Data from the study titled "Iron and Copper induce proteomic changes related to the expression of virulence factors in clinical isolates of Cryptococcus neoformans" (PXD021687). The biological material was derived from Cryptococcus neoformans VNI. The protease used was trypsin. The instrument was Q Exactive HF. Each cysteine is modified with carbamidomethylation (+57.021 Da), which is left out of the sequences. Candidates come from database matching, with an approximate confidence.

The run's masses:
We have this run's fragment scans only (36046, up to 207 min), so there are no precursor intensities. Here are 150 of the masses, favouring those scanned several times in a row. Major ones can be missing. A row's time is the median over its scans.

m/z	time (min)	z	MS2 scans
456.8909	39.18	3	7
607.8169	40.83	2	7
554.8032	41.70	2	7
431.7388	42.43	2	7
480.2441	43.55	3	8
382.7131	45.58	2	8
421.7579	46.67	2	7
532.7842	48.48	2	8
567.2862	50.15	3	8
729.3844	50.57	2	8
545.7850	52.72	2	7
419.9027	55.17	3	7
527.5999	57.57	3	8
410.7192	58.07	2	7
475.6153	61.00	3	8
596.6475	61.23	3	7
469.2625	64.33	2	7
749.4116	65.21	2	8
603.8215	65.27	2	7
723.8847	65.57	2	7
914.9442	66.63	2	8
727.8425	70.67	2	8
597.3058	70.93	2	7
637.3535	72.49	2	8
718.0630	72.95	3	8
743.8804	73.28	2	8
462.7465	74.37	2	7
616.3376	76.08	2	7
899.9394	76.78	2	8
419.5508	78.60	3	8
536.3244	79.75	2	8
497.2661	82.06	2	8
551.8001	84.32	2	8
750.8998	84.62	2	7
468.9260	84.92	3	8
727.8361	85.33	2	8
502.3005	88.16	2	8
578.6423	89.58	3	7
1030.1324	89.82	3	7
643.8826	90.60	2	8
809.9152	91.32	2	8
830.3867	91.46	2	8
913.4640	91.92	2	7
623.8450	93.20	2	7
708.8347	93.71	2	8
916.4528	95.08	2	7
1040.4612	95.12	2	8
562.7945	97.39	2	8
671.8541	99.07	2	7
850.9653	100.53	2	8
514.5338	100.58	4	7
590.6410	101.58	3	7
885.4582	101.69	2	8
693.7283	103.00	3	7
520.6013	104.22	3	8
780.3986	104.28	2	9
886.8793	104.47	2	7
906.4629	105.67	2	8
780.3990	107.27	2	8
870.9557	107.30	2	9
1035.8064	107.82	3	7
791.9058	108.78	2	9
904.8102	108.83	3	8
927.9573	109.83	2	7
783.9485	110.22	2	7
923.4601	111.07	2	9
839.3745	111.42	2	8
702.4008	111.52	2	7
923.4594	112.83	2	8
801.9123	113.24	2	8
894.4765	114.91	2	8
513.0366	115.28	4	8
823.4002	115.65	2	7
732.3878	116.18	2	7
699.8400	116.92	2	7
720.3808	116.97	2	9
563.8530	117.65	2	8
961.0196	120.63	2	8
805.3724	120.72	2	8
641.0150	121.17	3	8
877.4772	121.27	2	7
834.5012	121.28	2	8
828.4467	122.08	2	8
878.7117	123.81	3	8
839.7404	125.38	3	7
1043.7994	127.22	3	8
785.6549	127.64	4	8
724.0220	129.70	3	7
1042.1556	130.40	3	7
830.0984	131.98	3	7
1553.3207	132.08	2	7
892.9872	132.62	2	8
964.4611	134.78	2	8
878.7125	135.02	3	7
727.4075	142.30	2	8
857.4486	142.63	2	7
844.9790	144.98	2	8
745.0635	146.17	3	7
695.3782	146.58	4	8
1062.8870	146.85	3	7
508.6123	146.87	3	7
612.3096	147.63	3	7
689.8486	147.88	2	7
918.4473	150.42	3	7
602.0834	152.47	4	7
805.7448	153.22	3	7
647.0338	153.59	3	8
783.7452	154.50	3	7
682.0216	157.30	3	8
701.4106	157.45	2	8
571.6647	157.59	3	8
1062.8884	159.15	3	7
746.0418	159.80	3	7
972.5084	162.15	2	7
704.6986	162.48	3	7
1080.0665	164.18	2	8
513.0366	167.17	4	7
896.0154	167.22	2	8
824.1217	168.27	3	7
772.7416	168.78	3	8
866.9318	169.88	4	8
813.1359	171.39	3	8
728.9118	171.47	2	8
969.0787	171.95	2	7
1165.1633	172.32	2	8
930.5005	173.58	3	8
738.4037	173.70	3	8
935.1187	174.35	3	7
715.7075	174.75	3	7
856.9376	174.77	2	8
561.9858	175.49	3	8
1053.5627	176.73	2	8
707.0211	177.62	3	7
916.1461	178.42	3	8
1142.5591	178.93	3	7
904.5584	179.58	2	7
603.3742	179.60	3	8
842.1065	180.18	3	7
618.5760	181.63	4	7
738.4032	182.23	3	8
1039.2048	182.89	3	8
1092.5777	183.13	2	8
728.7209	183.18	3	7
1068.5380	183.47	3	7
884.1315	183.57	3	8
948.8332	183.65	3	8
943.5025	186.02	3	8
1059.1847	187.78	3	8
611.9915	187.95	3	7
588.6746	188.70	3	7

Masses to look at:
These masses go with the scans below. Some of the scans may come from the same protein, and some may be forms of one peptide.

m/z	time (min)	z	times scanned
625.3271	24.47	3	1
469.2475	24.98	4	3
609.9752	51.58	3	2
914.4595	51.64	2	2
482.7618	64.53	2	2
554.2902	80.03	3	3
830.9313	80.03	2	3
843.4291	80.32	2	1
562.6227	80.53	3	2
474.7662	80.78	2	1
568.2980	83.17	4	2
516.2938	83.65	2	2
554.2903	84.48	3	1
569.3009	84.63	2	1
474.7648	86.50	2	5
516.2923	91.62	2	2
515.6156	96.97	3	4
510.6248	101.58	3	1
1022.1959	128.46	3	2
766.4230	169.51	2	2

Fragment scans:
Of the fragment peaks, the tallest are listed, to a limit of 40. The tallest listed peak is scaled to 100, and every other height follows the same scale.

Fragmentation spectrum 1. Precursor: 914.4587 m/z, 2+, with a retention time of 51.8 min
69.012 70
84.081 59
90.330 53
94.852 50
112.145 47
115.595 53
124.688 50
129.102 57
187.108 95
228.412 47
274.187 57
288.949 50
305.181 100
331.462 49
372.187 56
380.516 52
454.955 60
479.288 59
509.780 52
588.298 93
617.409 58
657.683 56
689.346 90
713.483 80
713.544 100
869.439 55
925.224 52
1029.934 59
Best match: SVANYDKVYVTGPESAK, strong
Peak labels: 305.181 = y3, 187.108 = b2, 588.298 = y6, 689.346 = y7, 84.081 = imm K-NH3, 129.102 = y1-H2O, 372.187 = b4

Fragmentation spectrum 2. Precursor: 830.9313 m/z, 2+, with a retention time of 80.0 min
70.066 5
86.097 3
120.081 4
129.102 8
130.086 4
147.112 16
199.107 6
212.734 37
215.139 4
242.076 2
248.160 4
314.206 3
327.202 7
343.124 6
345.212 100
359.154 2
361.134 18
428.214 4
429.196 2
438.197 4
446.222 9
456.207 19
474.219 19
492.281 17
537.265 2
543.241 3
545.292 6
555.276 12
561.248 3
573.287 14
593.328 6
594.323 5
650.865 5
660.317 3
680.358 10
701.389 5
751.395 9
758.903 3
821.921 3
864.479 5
Best match: GSDTLVSHLASTFPTK, very strong
Peak labels: 345.212 = y3, 474.219 = b5, 456.207 = b5-H2O, 361.134 = b4, 492.281 = y4, 147.112 = y1, 573.287 = b6, 555.276 = b6-H2O, 680.358 = y6, 446.222 = a5, 751.395 = y7, 129.102 = y1-H2O, 327.202 = y3-H2O, 593.328 = y5, 343.124 = b4-H2O, 545.292 = a6, 199.107 = internal PT, 864.479 = y8, 701.389 = y13++, 594.323 = y11++, 70.066 = imm P, 650.865 = y12++, 120.081 = imm F, 215.139 = internal TL, 130.086 = y1-NH3, 248.160 = y2, 660.317 = b7, 758.903 = y14++, 314.206 = internal TLV, 821.921 = prec-H2O++, 86.097 = imm L/I, 242.076 = b3-H2O

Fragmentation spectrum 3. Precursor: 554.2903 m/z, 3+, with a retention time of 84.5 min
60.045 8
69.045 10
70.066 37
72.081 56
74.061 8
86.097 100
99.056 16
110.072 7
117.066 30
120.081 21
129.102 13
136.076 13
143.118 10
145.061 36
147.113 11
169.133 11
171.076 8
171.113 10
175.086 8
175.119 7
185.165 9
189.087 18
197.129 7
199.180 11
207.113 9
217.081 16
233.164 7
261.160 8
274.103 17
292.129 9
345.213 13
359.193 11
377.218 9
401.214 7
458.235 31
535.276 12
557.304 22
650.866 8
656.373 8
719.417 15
Same neutral mass as scan 2, in a different charge state, but 4 min later. Recurring here: scan 2's y1, y3 and y12++.
Best match: GSDTLVSHLASTFPTK, strong
Peak labels: 86.097 = imm L/I, 72.081 = imm V, 70.066 = imm P, 145.061 = b2, 117.066 = a2, 120.081 = imm F, 189.087 = internal ST, 217.081 = internal DT, 345.213 = y3, 129.102 = y1-H2O, 147.113 = y1, 650.866 = y12++, 171.076 = internal ST-H2O, 60.045 = imm S, 74.061 = y1++, 110.072 = imm H

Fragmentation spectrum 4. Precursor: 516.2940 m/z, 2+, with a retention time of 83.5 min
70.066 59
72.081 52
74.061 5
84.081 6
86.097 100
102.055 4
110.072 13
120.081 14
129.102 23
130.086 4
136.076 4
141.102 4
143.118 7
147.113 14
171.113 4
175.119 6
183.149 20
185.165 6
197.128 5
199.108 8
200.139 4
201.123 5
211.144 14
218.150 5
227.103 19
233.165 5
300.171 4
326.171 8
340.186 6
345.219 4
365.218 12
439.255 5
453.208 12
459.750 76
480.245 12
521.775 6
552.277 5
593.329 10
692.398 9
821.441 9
Best match: LPEVLDFAK, very strong
Peak labels: 86.097 = imm L/I, 459.750 = y8++, 70.066 = imm P, 72.081 = imm V, 129.102 = y1-H2O, 183.149 = a2, 227.103 = internal PE, 147.113 = y1, 211.144 = b2, 120.081 = imm F, 365.218 = y3, 480.245 = y4, 593.329 = y5, 821.441 = y7, 692.398 = y6, 199.108 = internal PE-CO, 326.171 = internal PEV, 340.186 = b3, 84.081 = imm K-NH3, 439.255 = b4, 201.123 = y2-NH3, 218.150 = y2, 102.055 = imm E, 130.086 = y1-NH3, 200.139 = y2-H2O

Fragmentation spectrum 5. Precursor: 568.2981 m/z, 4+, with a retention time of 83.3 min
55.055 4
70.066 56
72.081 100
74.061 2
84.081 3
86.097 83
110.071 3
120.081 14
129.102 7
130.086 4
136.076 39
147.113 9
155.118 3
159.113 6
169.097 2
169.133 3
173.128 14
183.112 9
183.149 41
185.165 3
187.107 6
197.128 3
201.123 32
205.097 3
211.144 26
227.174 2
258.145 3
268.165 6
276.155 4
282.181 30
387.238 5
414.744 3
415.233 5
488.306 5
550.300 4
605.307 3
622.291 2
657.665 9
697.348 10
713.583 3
Best match: LSVPLGFYPSHDEPKDVIEK, strong
Peak labels: 72.081 = imm V, 86.097 = imm L/I, 70.066 = imm P, 183.149 = internal PL-CO, 136.076 = imm Y, 201.123 = b2, 282.181 = b3-H2O, 211.144 = internal PL, 120.081 = imm F, 173.128 = a2, 697.348 = y12++, 657.665 = y17+++, 147.113 = y1, 183.112 = b2-H2O, 129.102 = y1-H2O, 268.165 = internal PLG, 187.107 = internal SV, 159.113 = internal SV-CO, 415.233 = internal PLGF, 488.306 = y4, 130.086 = y1-NH3, 276.155 = y2, 605.307 = y10++, 258.145 = y2-H2O, 84.081 = imm K-NH3, 110.071 = imm H, 197.128 = internal VP, 205.097 = internal GF, 169.133 = internal VP-CO, 414.744 = y7++, 74.061 = y1++, 169.097 = internal SV-H2O

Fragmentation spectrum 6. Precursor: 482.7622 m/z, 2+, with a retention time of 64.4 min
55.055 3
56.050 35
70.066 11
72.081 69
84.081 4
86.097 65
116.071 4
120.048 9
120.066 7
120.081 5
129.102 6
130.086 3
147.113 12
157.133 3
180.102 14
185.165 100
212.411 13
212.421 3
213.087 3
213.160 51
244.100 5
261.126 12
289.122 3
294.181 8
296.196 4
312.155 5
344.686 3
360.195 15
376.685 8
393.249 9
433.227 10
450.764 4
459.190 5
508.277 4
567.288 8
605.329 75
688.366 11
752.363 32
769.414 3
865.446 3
Best match: VLM[Oxidation]PDVFK, very strong
Peak labels: 185.165 = a2, 605.329 = y5, 72.081 = imm V, 86.097 = imm L/I, 213.160 = b2, 752.363 = y6, 360.195 = b3, 261.126 = internal LM[Oxidation], 147.113 = y1, 70.066 = imm P, 688.366 = y6-CH4SO, 433.227 = y7++, 393.249 = y3, 294.181 = y2, 376.685 = y6++, 129.102 = y1-H2O, 312.155 = internal PDV, 459.190 = internal M[Oxidation]PDV, 120.081 = imm F, 296.196 = b3-CH4SO, 84.081 = imm K-NH3, 450.764 = prec-CH4SO++, 508.277 = y4, 130.086 = y1-NH3, 865.446 = y7, 213.087 = internal PD, 344.686 = y6-CH4SO++

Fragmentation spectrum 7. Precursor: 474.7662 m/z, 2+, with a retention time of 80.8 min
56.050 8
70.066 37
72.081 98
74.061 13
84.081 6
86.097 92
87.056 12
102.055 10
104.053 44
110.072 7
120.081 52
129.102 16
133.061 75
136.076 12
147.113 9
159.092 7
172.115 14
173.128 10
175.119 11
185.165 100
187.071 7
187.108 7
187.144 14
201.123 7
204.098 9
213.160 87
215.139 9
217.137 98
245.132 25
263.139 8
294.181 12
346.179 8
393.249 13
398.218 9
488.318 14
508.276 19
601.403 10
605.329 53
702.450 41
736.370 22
Relative to scan 6, this peptide measures about 15.99 Da lighter. The peaks in common include scan 6's b2, y1, y2, y3, y4 and y5. Shifted by that mass: scan 6's y6 to 736.370.
Best match: VLMPDVFK, very strong
Peak labels: 185.165 = a2, 217.137 = internal LM-CO, 72.081 = imm V, 86.097 = imm L/I, 213.160 = b2, 605.329 = y5, 120.081 = imm F, 104.053 = imm M, 70.066 = imm P, 245.132 = internal LM, 736.370 = y6, 508.276 = y4, 129.102 = y1-H2O, 393.249 = y3, 294.181 = y2, 147.113 = y1, 84.081 = imm K-NH3

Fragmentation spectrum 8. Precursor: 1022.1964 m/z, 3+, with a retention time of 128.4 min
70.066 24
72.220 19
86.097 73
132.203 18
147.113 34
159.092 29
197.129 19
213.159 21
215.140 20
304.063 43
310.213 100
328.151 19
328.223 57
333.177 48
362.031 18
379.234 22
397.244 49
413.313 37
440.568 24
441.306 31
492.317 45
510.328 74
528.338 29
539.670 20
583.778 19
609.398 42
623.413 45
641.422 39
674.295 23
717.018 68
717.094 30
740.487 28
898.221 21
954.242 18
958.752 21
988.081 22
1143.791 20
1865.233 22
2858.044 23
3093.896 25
Best match: LTLLSLVEGTPFNAGAVAHPAM[Oxidation]IAPEDGEK, strong
Peak labels: 310.213 = b3-H2O, 510.328 = b5-H2O, 86.097 = imm L/I, 328.223 = b3, 333.177 = y3, 623.413 = b6-H2O, 641.422 = b6, 413.313 = a4, 147.113 = y1, 441.306 = b4, 528.338 = b5, 740.487 = b7, 70.066 = imm P, 674.295 = y6, 213.159 = internal LV, 215.140 = b2, 197.129 = b2-H2O

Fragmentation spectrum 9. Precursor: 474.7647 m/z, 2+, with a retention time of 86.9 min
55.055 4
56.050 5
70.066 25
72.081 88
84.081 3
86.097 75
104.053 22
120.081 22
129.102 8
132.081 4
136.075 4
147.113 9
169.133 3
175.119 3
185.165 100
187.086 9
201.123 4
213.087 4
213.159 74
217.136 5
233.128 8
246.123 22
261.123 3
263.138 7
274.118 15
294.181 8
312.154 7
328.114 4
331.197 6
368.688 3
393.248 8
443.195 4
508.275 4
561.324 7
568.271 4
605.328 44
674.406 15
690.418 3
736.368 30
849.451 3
Same precursor as scan 7, but 6 min later. Shared peaks include that scan's b2, y1, y2, y3, y4, y5 and y6.
Best match: VLMPDVFK, very strong
Peak labels: 185.165 = a2, 72.081 = imm V, 86.097 = imm L/I, 213.159 = b2, 605.328 = y5, 736.368 = y6, 70.066 = imm P, 104.053 = imm M, 120.081 = imm F, 147.113 = y1, 129.102 = y1-H2O, 294.181 = y2, 393.248 = y3, 312.154 = internal PDV, 443.195 = internal MPDV, 508.275 = y4, 213.087 = internal PD, 368.688 = y6++, 849.451 = y7, 84.081 = imm K-NH3

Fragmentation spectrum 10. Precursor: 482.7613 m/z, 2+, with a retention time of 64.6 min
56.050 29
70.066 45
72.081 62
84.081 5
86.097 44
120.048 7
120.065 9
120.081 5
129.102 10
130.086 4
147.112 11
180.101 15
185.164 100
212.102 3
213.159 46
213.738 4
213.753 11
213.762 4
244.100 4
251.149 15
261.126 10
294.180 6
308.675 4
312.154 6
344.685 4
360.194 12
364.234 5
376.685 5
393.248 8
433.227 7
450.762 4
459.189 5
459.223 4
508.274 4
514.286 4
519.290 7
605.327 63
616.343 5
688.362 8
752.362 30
Same precursor as scan 6 and at about the same time. Recurring here: scan 6's y1, y2, y3, y4, y5, y6, y6++ and y7++.
Best match: VLM[Oxidation]PDVFK, very strong
Peak labels: 185.164 = a2, 605.327 = y5, 72.081 = imm V, 213.159 = b2, 70.066 = imm P, 86.097 = imm L/I, 752.362 = y6, 360.194 = b3, 147.112 = y1, 261.126 = internal LM[Oxidation], 129.102 = y1-H2O, 393.248 = y3, 688.362 = y6-CH4SO, 433.227 = y7++, 294.180 = y2, 312.154 = internal PDV, 376.685 = y6++, 84.081 = imm K-NH3, 459.189 = internal M[Oxidation]PDV, 120.081 = imm F, 508.274 = y4, 450.762 = prec-CH4SO++, 344.685 = y6-CH4SO++, 459.223 = internal PDVF, 130.086 = y1-NH3

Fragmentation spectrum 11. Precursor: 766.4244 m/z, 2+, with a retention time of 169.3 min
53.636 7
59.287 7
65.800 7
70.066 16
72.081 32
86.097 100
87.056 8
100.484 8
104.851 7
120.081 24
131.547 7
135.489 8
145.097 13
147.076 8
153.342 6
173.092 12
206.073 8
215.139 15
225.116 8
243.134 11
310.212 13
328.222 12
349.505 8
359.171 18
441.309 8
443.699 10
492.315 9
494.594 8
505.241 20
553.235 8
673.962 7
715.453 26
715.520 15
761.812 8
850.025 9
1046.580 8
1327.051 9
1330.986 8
Compared with scan 8, the neutral mass is about 1532.73 Da lighter. The peaks in common include scan 8's b2, b3 and b4.
Best match: LTLLSLVEGTPFNAG, moderate
Peak labels: 86.097 = imm L/I, 72.081 = imm V, 120.081 = imm F, 505.241 = y5, 359.171 = internal PFN, 70.066 = imm P, 215.139 = b2, 310.212 = b3-H2O, 328.222 = b3, 441.309 = b4, 87.056 = imm N, 147.076 = y2

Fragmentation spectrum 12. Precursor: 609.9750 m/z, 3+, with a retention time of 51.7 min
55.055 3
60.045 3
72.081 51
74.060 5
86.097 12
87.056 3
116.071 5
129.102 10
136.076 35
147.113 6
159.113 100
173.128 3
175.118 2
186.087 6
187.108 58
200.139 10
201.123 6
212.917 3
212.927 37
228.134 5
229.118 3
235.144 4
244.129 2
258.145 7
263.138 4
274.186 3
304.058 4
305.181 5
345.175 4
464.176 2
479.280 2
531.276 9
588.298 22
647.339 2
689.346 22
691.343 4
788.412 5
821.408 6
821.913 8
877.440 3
The same neutral mass as scan 1, in a different charge state and at about the same time. The peaks in common include that scan's b2, y3, y6 and y7.
Best match: SVANYDKVYVTGPESAK, very strong
Peak labels: 159.113 = a2, 187.108 = b2, 72.081 = imm V, 136.076 = imm Y, 588.298 = y6, 689.346 = y7, 200.139 = y2-H2O, 129.102 = y1-H2O, 531.276 = y5, 821.913 = y15++ M+1, 258.145 = b3, 201.123 = y2-NH3, 186.087 = internal AN, 147.113 = y1, 821.408 = y15++, 305.181 = y3, 74.060 = y1++, 788.412 = y8, 235.144 = internal VY-CO, 263.138 = internal VY, 345.175 = y7++, 87.056 = imm N, 877.440 = b8, 60.045 = a1, 464.176 = internal ANYD, 647.339 = y12++, 244.129 = internal DK

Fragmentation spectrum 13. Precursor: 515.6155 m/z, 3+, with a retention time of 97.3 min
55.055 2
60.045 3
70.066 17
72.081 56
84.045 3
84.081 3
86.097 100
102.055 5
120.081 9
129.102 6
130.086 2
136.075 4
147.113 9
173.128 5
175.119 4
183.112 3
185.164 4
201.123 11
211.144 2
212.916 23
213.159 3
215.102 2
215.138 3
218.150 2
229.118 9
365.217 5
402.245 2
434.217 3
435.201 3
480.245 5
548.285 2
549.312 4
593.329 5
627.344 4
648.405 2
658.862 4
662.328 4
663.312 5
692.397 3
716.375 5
Relative to scan 4, this peptide measures about 513.25 Da heavier. Shared peaks include that scan's y1, y2, y3, y4, y5 and y6. Shifted by that mass, divided by the ion's charge: scan 4's y8++ to 716.375 (y12++ here).
Best match: LDERLPEVLDFAK, very strong
Peak labels: 86.097 = imm L/I, 72.081 = imm V, 70.066 = imm P, 201.123 = a2, 120.081 = imm F, 229.118 = b2, 147.113 = y1, 129.102 = y1-H2O, 480.245 = y4, 365.217 = y3, 716.375 = y12++, 593.329 = y5, 102.055 = imm E, 627.344 = b5, 185.164 = internal VL-CO, 658.862 = y11++, 692.397 = y6, 183.112 = y3++, 84.081 = imm K-NH3, 213.159 = internal VL, 84.045 = imm E-H2O, 218.150 = y2, 211.144 = internal LP, 130.086 = y1-NH3

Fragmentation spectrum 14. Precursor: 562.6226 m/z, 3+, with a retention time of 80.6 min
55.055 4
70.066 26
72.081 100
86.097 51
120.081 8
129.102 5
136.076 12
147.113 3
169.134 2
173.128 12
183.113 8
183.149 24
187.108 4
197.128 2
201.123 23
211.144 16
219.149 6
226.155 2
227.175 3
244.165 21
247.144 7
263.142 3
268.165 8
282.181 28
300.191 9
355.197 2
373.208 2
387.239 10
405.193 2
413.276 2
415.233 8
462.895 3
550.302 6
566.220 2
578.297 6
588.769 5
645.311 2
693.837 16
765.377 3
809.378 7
Against scan 5, this peptide measures about 584.32 Da lighter. The peaks in common include scan 5's b2 and y1. Shifted by that mass, divided by the ion's charge: that scan's y12++ to 405.193 (y7++ here), y17+++ to 462.895 (y12+++ here).
Best match: LSVPLGFYPSHDEPK, very strong
Peak labels: 72.081 = imm V, 86.097 = imm L/I, 282.181 = b3-H2O, 70.066 = imm P, 183.149 = internal PL-CO, 201.123 = b2, 244.165 = y2, 211.144 = internal PL, 693.837 = y12++, 173.128 = a2, 136.076 = imm Y, 300.191 = b3, 183.113 = b2-H2O, 268.165 = internal PLG, 120.081 = imm F, 415.233 = internal PLGF, 809.378 = y7, 578.297 = internal PLGFY, 588.769 = y10++, 129.102 = y1-H2O, 187.108 = y3++, 462.895 = y12+++, 147.113 = y1, 373.208 = y3, 197.128 = internal VP, 355.197 = y3-H2O, 645.311 = y11++, 405.193 = y7++, 226.155 = y2-H2O, 169.134 = internal VP-CO, 566.220 = internal PSHDE

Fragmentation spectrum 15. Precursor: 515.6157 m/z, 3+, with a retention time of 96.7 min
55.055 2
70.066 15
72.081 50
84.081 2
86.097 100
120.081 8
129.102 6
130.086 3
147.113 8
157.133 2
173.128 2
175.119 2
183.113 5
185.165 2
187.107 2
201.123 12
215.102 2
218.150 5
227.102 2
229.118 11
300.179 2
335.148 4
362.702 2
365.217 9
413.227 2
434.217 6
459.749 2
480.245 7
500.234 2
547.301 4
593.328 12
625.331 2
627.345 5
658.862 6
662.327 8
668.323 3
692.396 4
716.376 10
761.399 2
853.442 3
Same precursor as scan 13. The peaks in common include that scan's y2, y3, y3++, y4, y5, y6, y11++ and y12++.
Best match: LDERLPEVLDFAK, very strong
Peak labels: 86.097 = imm L/I, 72.081 = imm V, 70.066 = imm P, 201.123 = a2, 593.328 = y5, 229.118 = b2, 716.376 = y12++, 365.217 = y3, 120.081 = imm F, 147.113 = y1, 480.245 = y4, 658.862 = y11++, 129.102 = y1-H2O, 627.345 = b5, 218.150 = y2, 183.113 = y3++, 692.396 = y6, 853.442 = b7, 130.086 = y1-NH3, 84.081 = imm K-NH3, 459.749 = y8++, 227.102 = internal PE, 362.702 = b6++

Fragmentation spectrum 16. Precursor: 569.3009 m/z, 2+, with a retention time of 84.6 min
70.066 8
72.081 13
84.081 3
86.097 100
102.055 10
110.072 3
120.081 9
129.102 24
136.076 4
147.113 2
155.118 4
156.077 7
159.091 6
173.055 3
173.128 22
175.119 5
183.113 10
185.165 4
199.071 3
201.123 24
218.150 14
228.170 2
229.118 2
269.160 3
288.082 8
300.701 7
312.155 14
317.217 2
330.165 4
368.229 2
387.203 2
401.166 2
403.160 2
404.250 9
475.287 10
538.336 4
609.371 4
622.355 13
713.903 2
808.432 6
Best match: LSEWFASVKA, very strong
Peak labels: 86.097 = imm L/I, 201.123 = b2, 173.128 = a2, 312.155 = b3-H2O, 218.150 = y2, 622.355 = y6, 72.081 = imm V, 102.055 = imm E, 475.287 = y5, 183.113 = b2-H2O, 120.081 = imm F, 404.250 = y4, 159.091 = imm W, 808.432 = y7, 330.165 = b3, 84.081 = imm K-NH3, 228.170 = internal VK, 403.160 = internal SEW, 317.217 = y3

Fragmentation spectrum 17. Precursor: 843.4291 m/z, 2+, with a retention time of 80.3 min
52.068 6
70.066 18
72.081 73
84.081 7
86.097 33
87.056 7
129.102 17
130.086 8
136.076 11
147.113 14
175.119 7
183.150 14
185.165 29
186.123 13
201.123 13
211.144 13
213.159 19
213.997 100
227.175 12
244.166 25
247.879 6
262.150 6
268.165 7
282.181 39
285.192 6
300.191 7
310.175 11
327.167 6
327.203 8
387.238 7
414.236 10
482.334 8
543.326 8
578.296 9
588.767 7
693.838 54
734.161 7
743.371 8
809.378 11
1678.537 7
The same neutral mass as scan 14, in a different charge state and at about the same time. The peaks in common include that scan's b2, b3, y1, y2, y7, y10++ and y12++.
Best match: LSVPLGFYPSHDEPK, strong
Peak labels: 72.081 = imm V, 693.838 = y12++, 282.181 = b3-H2O, 86.097 = imm L/I, 244.166 = y2, 70.066 = imm P, 129.102 = y1-H2O, 183.150 = internal PL-CO, 147.113 = y1, 211.144 = internal PL, 201.123 = b2, 136.076 = imm Y, 809.378 = y7, 578.296 = internal PLGFY, 743.371 = y13++, 130.086 = y1-NH3, 268.165 = internal PLG, 84.081 = imm K-NH3, 588.767 = y10++, 300.191 = b3

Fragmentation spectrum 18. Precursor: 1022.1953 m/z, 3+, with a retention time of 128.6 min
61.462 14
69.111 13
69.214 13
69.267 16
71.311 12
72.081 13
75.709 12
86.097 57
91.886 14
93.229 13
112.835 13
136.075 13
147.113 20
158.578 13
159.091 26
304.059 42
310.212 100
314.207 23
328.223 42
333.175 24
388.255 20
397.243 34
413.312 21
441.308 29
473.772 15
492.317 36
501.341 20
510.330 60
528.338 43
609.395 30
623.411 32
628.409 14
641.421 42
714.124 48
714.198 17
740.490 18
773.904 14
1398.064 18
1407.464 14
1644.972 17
The same precursor as scan 8 and at about the same time. The peaks in common include that scan's b3, b4, b5, b6, b7, y1 and y3.
Best match: LTLLSLVEGTPFNAGAVAHPAM[Oxidation]IAPEDGEK, weak
Peak labels: 310.212 = b3-H2O, 510.330 = b5-H2O, 86.097 = imm L/I, 528.338 = b5, 328.223 = b3, 641.421 = b6, 623.411 = b6-H2O, 441.308 = b4, 333.175 = y3, 314.207 = internal LLS, 413.312 = a4, 147.113 = y1, 740.490 = b7, 72.081 = imm V, 158.578 = y3-NH3++

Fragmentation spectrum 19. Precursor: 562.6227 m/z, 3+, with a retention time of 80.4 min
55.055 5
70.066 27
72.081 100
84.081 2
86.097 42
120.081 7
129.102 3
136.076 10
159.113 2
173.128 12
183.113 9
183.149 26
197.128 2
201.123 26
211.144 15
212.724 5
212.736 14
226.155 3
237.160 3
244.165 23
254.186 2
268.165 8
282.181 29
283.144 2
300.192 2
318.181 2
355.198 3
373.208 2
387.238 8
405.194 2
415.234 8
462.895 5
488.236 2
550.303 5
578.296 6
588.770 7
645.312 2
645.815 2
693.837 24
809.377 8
Same precursor as scan 14 and at about the same time. The peaks in common include that scan's y2, y3, y7, y7++, y10++, y11++, y12++ and y12+++.
Best match: LSVPLGFYPSHDEPK, very strong
Peak labels: 72.081 = imm V, 86.097 = imm L/I, 282.181 = b3-H2O, 70.066 = imm P, 201.123 = b2, 183.149 = internal PL-CO, 693.837 = y12++, 244.165 = y2, 211.144 = internal PL, 173.128 = a2, 136.076 = imm Y, 183.113 = b2-H2O, 268.165 = internal PLG, 809.377 = y7, 415.234 = internal PLGF, 120.081 = imm F, 588.770 = y10++, 578.296 = internal PLGFY, 462.895 = y12+++, 226.155 = y2-H2O, 355.198 = y3-H2O, 129.102 = y1-H2O, 197.128 = internal VP, 405.194 = y7++, 645.815 = y11++ M+1, 84.081 = imm K-NH3, 318.181 = internal LGF, 488.236 = y4, 300.192 = b3, 645.312 = y11++, 373.208 = y3

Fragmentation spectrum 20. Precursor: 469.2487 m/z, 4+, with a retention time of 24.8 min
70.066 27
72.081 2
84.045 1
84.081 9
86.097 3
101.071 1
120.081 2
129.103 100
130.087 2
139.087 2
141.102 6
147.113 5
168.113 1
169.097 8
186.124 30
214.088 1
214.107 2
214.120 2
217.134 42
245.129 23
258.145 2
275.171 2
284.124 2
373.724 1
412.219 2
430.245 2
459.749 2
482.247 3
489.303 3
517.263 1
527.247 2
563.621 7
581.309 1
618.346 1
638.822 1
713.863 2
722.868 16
Best match: GKPFPADKDGDKETLQK, very strong
Peak labels: 129.103 = y1-H2O, 186.124 = b2, 70.066 = imm P, 722.868 = y13++, 84.081 = imm K-NH3, 169.097 = b2-NH3, 563.621 = y15+++, 147.113 = y1, 86.097 = imm L/I, 482.247 = y13+++, 489.303 = y4, 130.087 = y1-NH3, 284.124 = internal PAD, 412.219 = internal PADK, 120.081 = imm F, 430.245 = b4, 713.863 = y13-H2O++, 459.749 = y8++, 275.171 = y2, 527.247 = internal PADKD, 258.145 = y2-NH3, 638.822 = y11++, 168.113 = b2-H2O, 517.263 = y9++, 581.309 = y10++, 373.724 = y6++, 84.045 = imm E-H2O, 101.071 = imm Q, 618.346 = y5

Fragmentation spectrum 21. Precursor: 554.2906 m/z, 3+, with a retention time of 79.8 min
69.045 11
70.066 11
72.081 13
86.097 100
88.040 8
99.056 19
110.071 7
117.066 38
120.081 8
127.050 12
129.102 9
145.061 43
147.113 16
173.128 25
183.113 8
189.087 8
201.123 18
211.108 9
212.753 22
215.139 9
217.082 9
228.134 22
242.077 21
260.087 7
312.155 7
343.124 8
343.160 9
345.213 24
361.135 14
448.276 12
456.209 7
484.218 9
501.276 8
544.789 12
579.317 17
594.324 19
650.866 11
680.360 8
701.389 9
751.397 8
Same precursor as scan 3, but 5 min earlier. Recurring here: that scan's b2, y1, y3 and y12++.
Best match: GSDTLVSHLASTFPTK, very strong
Peak labels: 86.097 = imm L/I, 145.061 = b2, 117.066 = a2, 345.213 = y3, 242.077 = b3-H2O, 594.324 = y11++, 147.113 = y1, 361.135 = b4, 72.081 = imm V, 544.789 = y10++, 127.050 = b2-H2O, 650.866 = y12++, 70.066 = imm P, 217.082 = internal DT, 129.102 = y1-H2O, 701.389 = y13++, 215.139 = internal TL, 88.040 = imm D, 680.360 = y6, 751.397 = y7, 189.087 = internal ST, 343.124 = b4-H2O, 120.081 = imm F, 501.276 = y9++, 456.209 = b5-H2O, 260.087 = b3, 110.071 = imm H

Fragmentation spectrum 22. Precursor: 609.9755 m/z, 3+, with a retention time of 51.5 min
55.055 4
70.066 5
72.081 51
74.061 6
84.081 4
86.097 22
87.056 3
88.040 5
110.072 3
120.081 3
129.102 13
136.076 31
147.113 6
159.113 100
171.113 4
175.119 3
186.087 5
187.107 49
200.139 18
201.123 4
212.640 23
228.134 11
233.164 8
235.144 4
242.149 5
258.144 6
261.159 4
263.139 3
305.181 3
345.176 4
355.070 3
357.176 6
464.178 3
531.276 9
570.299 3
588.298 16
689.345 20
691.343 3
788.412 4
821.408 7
The same precursor as scan 12 and at about the same time. The peaks in common include that scan's y1++, y3, y5, y6, y7, y7++, y8 and y15++.
Best match: SVANYDKVYVTGPESAK, very strong
Peak labels: 159.113 = a2, 72.081 = imm V, 187.107 = b2, 136.076 = imm Y, 689.345 = y7, 200.139 = y2-H2O, 588.298 = y6, 129.102 = y1-H2O, 531.276 = y5, 821.408 = y15++, 147.113 = y1, 258.144 = b3, 74.061 = y1++, 186.087 = internal AN, 70.066 = imm P, 88.040 = imm D, 345.176 = y7++, 201.123 = y2-NH3, 788.412 = y8, 84.081 = imm K-NH3, 235.144 = internal VY-CO, 171.113 = internal VA, 305.181 = y3, 263.139 = internal VY, 87.056 = imm N, 464.178 = internal ANYD

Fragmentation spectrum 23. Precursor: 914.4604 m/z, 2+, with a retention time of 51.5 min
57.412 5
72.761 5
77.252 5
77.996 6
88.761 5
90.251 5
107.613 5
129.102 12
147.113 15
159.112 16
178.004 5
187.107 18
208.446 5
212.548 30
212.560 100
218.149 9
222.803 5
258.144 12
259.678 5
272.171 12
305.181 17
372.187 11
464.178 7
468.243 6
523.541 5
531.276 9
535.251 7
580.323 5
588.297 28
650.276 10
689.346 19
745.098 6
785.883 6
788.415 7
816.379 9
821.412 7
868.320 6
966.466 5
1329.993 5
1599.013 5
The same neutral mass as scan 22, at another charge and at about the same time. Recurring here: that scan's b3, y1, y3, y5, y6, y7, y8 and y15++.
Best match: SVANYDKVYVTGPESAK, very strong
Peak labels: 588.297 = y6, 689.346 = y7, 187.107 = b2, 305.181 = y3, 159.112 = a2, 147.113 = y1, 129.102 = y1-H2O, 258.144 = b3, 372.187 = b4, 650.276 = b6, 531.276 = y5, 218.149 = y2, 464.178 = internal ANYD, 788.415 = y8, 535.251 = b5, 821.412 = y15++, 785.883 = y14++

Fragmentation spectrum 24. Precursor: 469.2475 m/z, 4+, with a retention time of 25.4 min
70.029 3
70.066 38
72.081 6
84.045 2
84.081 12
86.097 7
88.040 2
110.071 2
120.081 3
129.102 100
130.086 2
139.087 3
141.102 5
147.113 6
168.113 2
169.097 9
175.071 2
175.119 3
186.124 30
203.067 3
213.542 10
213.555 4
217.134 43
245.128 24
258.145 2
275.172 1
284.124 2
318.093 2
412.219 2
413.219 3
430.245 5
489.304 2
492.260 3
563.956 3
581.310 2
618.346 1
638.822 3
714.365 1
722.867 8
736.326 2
Same precursor as scan 20. The peaks in common include that scan's b4, y1, y2, y4, y5, y10++, y11++ and y13++.
Best match: GKPFPADKDGDKETLQK, very strong
Peak labels: 129.102 = y1-H2O, 70.066 = imm P, 186.124 = b2, 84.081 = imm K-NH3, 169.097 = b2-NH3, 722.867 = y13++, 86.097 = imm L/I, 147.113 = y1, 430.245 = b4, 413.219 = b4-NH3, 120.081 = imm F, 638.822 = y11++, 489.304 = y4, 284.124 = internal PAD, 130.086 = y1-NH3, 84.045 = imm E-H2O, 168.113 = b2-H2O, 412.219 = internal PADK, 581.310 = y10++, 258.145 = y2-NH3, 88.040 = imm D, 618.346 = y5, 275.172 = y2

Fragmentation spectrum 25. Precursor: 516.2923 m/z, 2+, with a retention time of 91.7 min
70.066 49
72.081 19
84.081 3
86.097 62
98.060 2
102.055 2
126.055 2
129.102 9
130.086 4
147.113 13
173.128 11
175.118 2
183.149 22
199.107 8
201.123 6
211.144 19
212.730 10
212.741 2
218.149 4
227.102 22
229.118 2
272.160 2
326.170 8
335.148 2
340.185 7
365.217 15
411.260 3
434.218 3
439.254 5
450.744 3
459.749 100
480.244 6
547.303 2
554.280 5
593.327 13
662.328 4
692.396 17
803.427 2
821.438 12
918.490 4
Same precursor as scan 4, but 8 min later. The peaks in common include scan 4's y1, y2, y3, y4, y5, y6, y7 and y8++.
Best match: LPEVLDFAK, very strong
Peak labels: 459.749 = y8++, 86.097 = imm L/I, 70.066 = imm P, 183.149 = a2, 227.102 = internal PE, 211.144 = b2, 72.081 = imm V, 692.396 = y6, 365.217 = y3, 147.113 = y1, 593.327 = y5, 821.438 = y7, 129.102 = y1-H2O, 199.107 = internal PE-CO, 326.170 = internal PEV, 340.185 = b3, 201.123 = y2-NH3, 480.244 = y4, 439.254 = b4, 554.280 = internal PEVLD, 218.149 = y2, 918.490 = y8, 130.086 = y1-NH3, 411.260 = a4, 84.081 = imm K-NH3, 450.744 = y8-H2O++, 229.118 = internal EV, 102.055 = imm E, 803.427 = y7-H2O

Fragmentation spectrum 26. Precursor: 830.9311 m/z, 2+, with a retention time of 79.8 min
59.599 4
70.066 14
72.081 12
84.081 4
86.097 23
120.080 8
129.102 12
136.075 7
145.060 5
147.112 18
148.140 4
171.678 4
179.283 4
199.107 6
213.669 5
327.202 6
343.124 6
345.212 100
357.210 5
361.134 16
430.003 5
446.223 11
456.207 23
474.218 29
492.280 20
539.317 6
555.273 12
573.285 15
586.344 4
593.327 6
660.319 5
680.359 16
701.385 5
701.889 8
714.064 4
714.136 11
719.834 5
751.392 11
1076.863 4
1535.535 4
Same precursor as scan 2 and at about the same time. Shared peaks include that scan's b7, y1, y3, y4, y5, y6, y7 and y13++.
Best match: GSDTLVSHLASTFPTK, very strong
Peak labels: 345.212 = y3, 474.218 = b5, 86.097 = imm L/I, 456.207 = b5-H2O, 492.280 = y4, 147.112 = y1, 680.359 = y6, 361.134 = b4, 573.285 = b6, 70.066 = imm P, 72.081 = imm V, 555.273 = b6-H2O, 129.102 = y1-H2O, 751.392 = y7, 446.223 = a5, 701.889 = y13++ M+1, 120.080 = imm F, 593.327 = y5, 327.202 = y3-H2O, 199.107 = internal PT, 343.124 = b4-H2O, 660.319 = b7, 145.060 = b2, 701.385 = y13++, 84.081 = imm K-NH3

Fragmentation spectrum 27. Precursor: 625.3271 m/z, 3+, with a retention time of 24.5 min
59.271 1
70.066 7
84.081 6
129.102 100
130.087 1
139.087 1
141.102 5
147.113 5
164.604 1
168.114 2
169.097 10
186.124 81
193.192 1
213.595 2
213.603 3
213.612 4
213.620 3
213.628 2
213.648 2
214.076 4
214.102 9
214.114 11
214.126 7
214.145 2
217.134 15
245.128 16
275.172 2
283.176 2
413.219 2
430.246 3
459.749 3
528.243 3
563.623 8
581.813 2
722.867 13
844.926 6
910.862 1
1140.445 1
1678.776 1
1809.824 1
Same neutral mass as scan 24, at another charge. The peaks in common include scan 24's b2, b4, y1, y2 and y13++.
Best match: GKPFPADKDGDKETLQK, strong
Peak labels: 129.102 = y1-H2O, 186.124 = b2, 722.867 = y13++, 169.097 = b2-NH3, 563.623 = y15+++, 70.066 = imm P, 84.081 = imm K-NH3, 844.926 = y15++, 147.113 = y1, 430.246 = b4, 459.749 = y8++, 528.243 = internal PFPAD, 413.219 = b4-NH3, 168.114 = b2-H2O, 275.172 = y2, 283.176 = b3, 130.087 = y1-NH3

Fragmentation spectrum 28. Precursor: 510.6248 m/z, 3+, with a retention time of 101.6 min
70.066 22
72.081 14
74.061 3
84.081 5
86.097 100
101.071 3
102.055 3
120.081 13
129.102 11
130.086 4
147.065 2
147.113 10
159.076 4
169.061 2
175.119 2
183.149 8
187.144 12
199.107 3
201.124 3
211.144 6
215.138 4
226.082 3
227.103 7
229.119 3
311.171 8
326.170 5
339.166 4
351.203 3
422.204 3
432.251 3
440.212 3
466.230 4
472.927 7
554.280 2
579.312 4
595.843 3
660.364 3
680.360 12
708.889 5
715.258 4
Against scan 4, this peptide measures about 498.28 Da heavier. Recurring here: that scan's b2 and y1. Shifted by that mass, divided by the ion's charge: scan 4's y8++ to 708.889 (y12++ here).
Best match: LPEVLDFAKELQK, strong
Peak labels: 86.097 = imm L/I, 70.066 = imm P, 72.081 = imm V, 120.081 = imm F, 129.102 = y1-H2O, 147.113 = y1, 183.149 = a2, 472.927 = y12+++, 227.103 = internal PE, 211.144 = b2, 84.081 = imm K-NH3, 326.170 = internal PEV, 708.889 = y12++, 130.086 = y1-NH3, 201.124 = internal EV-CO, 660.364 = y11++, 199.107 = internal PE-CO, 102.055 = imm E, 74.061 = y1++, 229.119 = internal EV, 432.251 = y7++, 101.071 = imm Q, 595.843 = y10++, 554.280 = internal PEVLD

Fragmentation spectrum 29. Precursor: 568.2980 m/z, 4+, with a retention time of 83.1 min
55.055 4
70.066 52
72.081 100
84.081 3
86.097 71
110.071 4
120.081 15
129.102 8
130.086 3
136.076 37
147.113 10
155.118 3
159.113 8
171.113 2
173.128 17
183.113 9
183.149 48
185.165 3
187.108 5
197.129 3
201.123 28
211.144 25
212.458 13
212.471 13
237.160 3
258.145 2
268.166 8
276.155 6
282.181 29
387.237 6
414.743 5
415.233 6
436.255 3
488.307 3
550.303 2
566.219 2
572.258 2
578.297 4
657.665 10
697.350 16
The same precursor as scan 5 and at about the same time. The peaks in common include that scan's b2, y1, y2, y4, y7++, y12++ and y17+++.
Best match: LSVPLGFYPSHDEPKDVIEK, strong
Peak labels: 72.081 = imm V, 86.097 = imm L/I, 70.066 = imm P, 183.149 = internal PL-CO, 136.076 = imm Y, 282.181 = b3-H2O, 201.123 = b2, 211.144 = internal PL, 173.128 = a2, 697.350 = y12++, 120.081 = imm F, 657.665 = y17+++, 147.113 = y1, 183.113 = b2-H2O, 268.166 = internal PLG, 129.102 = y1-H2O, 159.113 = internal SV-CO, 415.233 = internal PLGF, 276.155 = y2, 414.743 = y7++, 187.108 = internal SV, 110.071 = imm H, 578.297 = internal PLGFY, 488.307 = y4, 84.081 = imm K-NH3, 130.086 = y1-NH3, 197.129 = internal VP, 258.145 = y2-H2O, 171.113 = internal LG, 566.219 = internal PSHDE

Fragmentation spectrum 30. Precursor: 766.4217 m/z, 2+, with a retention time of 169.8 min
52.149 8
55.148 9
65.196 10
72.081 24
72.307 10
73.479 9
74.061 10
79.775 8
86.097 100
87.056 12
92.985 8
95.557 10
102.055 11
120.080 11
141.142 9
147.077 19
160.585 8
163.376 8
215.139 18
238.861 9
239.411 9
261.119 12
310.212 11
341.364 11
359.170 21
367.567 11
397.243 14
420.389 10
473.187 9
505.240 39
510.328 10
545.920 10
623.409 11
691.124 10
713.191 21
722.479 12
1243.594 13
Best match: LTLLSLVEGTPFNAG, strong
Peak labels: 86.097 = imm L/I, 505.240 = y5, 72.081 = imm V, 359.170 = internal PFN, 147.077 = y2, 215.139 = b2, 722.479 = b7-H2O, 87.056 = imm N, 261.119 = y3, 310.212 = b3-H2O, 120.080 = imm F, 102.055 = imm E, 623.409 = b6-H2O, 74.061 = imm T, 510.328 = b5-H2O

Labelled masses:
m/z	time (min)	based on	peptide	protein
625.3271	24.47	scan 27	GKPFPADKDGDKETLQK	Dienelactone hydrolase domain-containing protein (J9VSC3)
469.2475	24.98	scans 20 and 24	GKPFPADKDGDKETLQK	Dienelactone hydrolase domain-containing protein (J9VSC3)
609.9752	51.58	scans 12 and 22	SVANYDKVYVTGPESAK	Dienelactone hydrolase domain-containing protein (J9VSC3)
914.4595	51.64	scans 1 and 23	SVANYDKVYVTGPESAK	Dienelactone hydrolase domain-containing protein (J9VSC3)
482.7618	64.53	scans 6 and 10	VLM[Oxidation]PDVFK	Dienelactone hydrolase domain-containing protein (J9VSC3)
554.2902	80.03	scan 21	GSDTLVSHLASTFPTK	Dienelactone hydrolase domain-containing protein (J9VSC3)
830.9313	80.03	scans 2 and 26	GSDTLVSHLASTFPTK	Dienelactone hydrolase domain-containing protein (J9VSC3)
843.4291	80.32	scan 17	LSVPLGFYPSHDEPK	Dienelactone hydrolase domain-containing protein (J9VSC3)
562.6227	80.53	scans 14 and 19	LSVPLGFYPSHDEPK	Dienelactone hydrolase domain-containing protein (J9VSC3)
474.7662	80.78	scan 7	VLMPDVFK	Dienelactone hydrolase domain-containing protein (J9VSC3)
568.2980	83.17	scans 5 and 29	LSVPLGFYPSHDEPKDVIEK	Dienelactone hydrolase domain-containing protein (J9VSC3)
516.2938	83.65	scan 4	LPEVLDFAK	Dienelactone hydrolase domain-containing protein (J9VSC3)
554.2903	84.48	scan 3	GSDTLVSHLASTFPTK	Dienelactone hydrolase domain-containing protein (J9VSC3)
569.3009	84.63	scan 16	LSEWFASVKA	Dienelactone hydrolase domain-containing protein (J9VSC3)
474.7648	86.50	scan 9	VLMPDVFK	Dienelactone hydrolase domain-containing protein (J9VSC3)
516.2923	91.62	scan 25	LPEVLDFAK	Dienelactone hydrolase domain-containing protein (J9VSC3)
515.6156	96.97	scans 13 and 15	LDERLPEVLDFAK	Dienelactone hydrolase domain-containing protein (J9VSC3)
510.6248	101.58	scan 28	LPEVLDFAKELQK	Dienelactone hydrolase domain-containing protein (J9VSC3)
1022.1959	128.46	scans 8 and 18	LTLLSLVEGTPFNAGAVAHPAM[Oxidation]IAPEDGEK	Dienelactone hydrolase domain-containing protein (J9VSC3)
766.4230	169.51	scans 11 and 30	LTLLSLVEGTPFNAG	Dienelactone hydrolase domain-containing protein (J9VSC3)

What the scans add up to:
- Scans 1, 2, 3, 4, 5, 6, 7, 8, 9, 10, 12, 13, 14, 15, 16, 17, 19, 20, 21, 22, 23, 24, 25, 26, 27, 28, 29 and 30: 12 peptides of Dienelactone hydrolase domain-containing protein (CNAG_04443, J9VSC3). These scans cover residues 100-116, 135-175, 183-199, 215-264 and 313-322 of its 322 residues. Scans 11 and 18 may belong here too.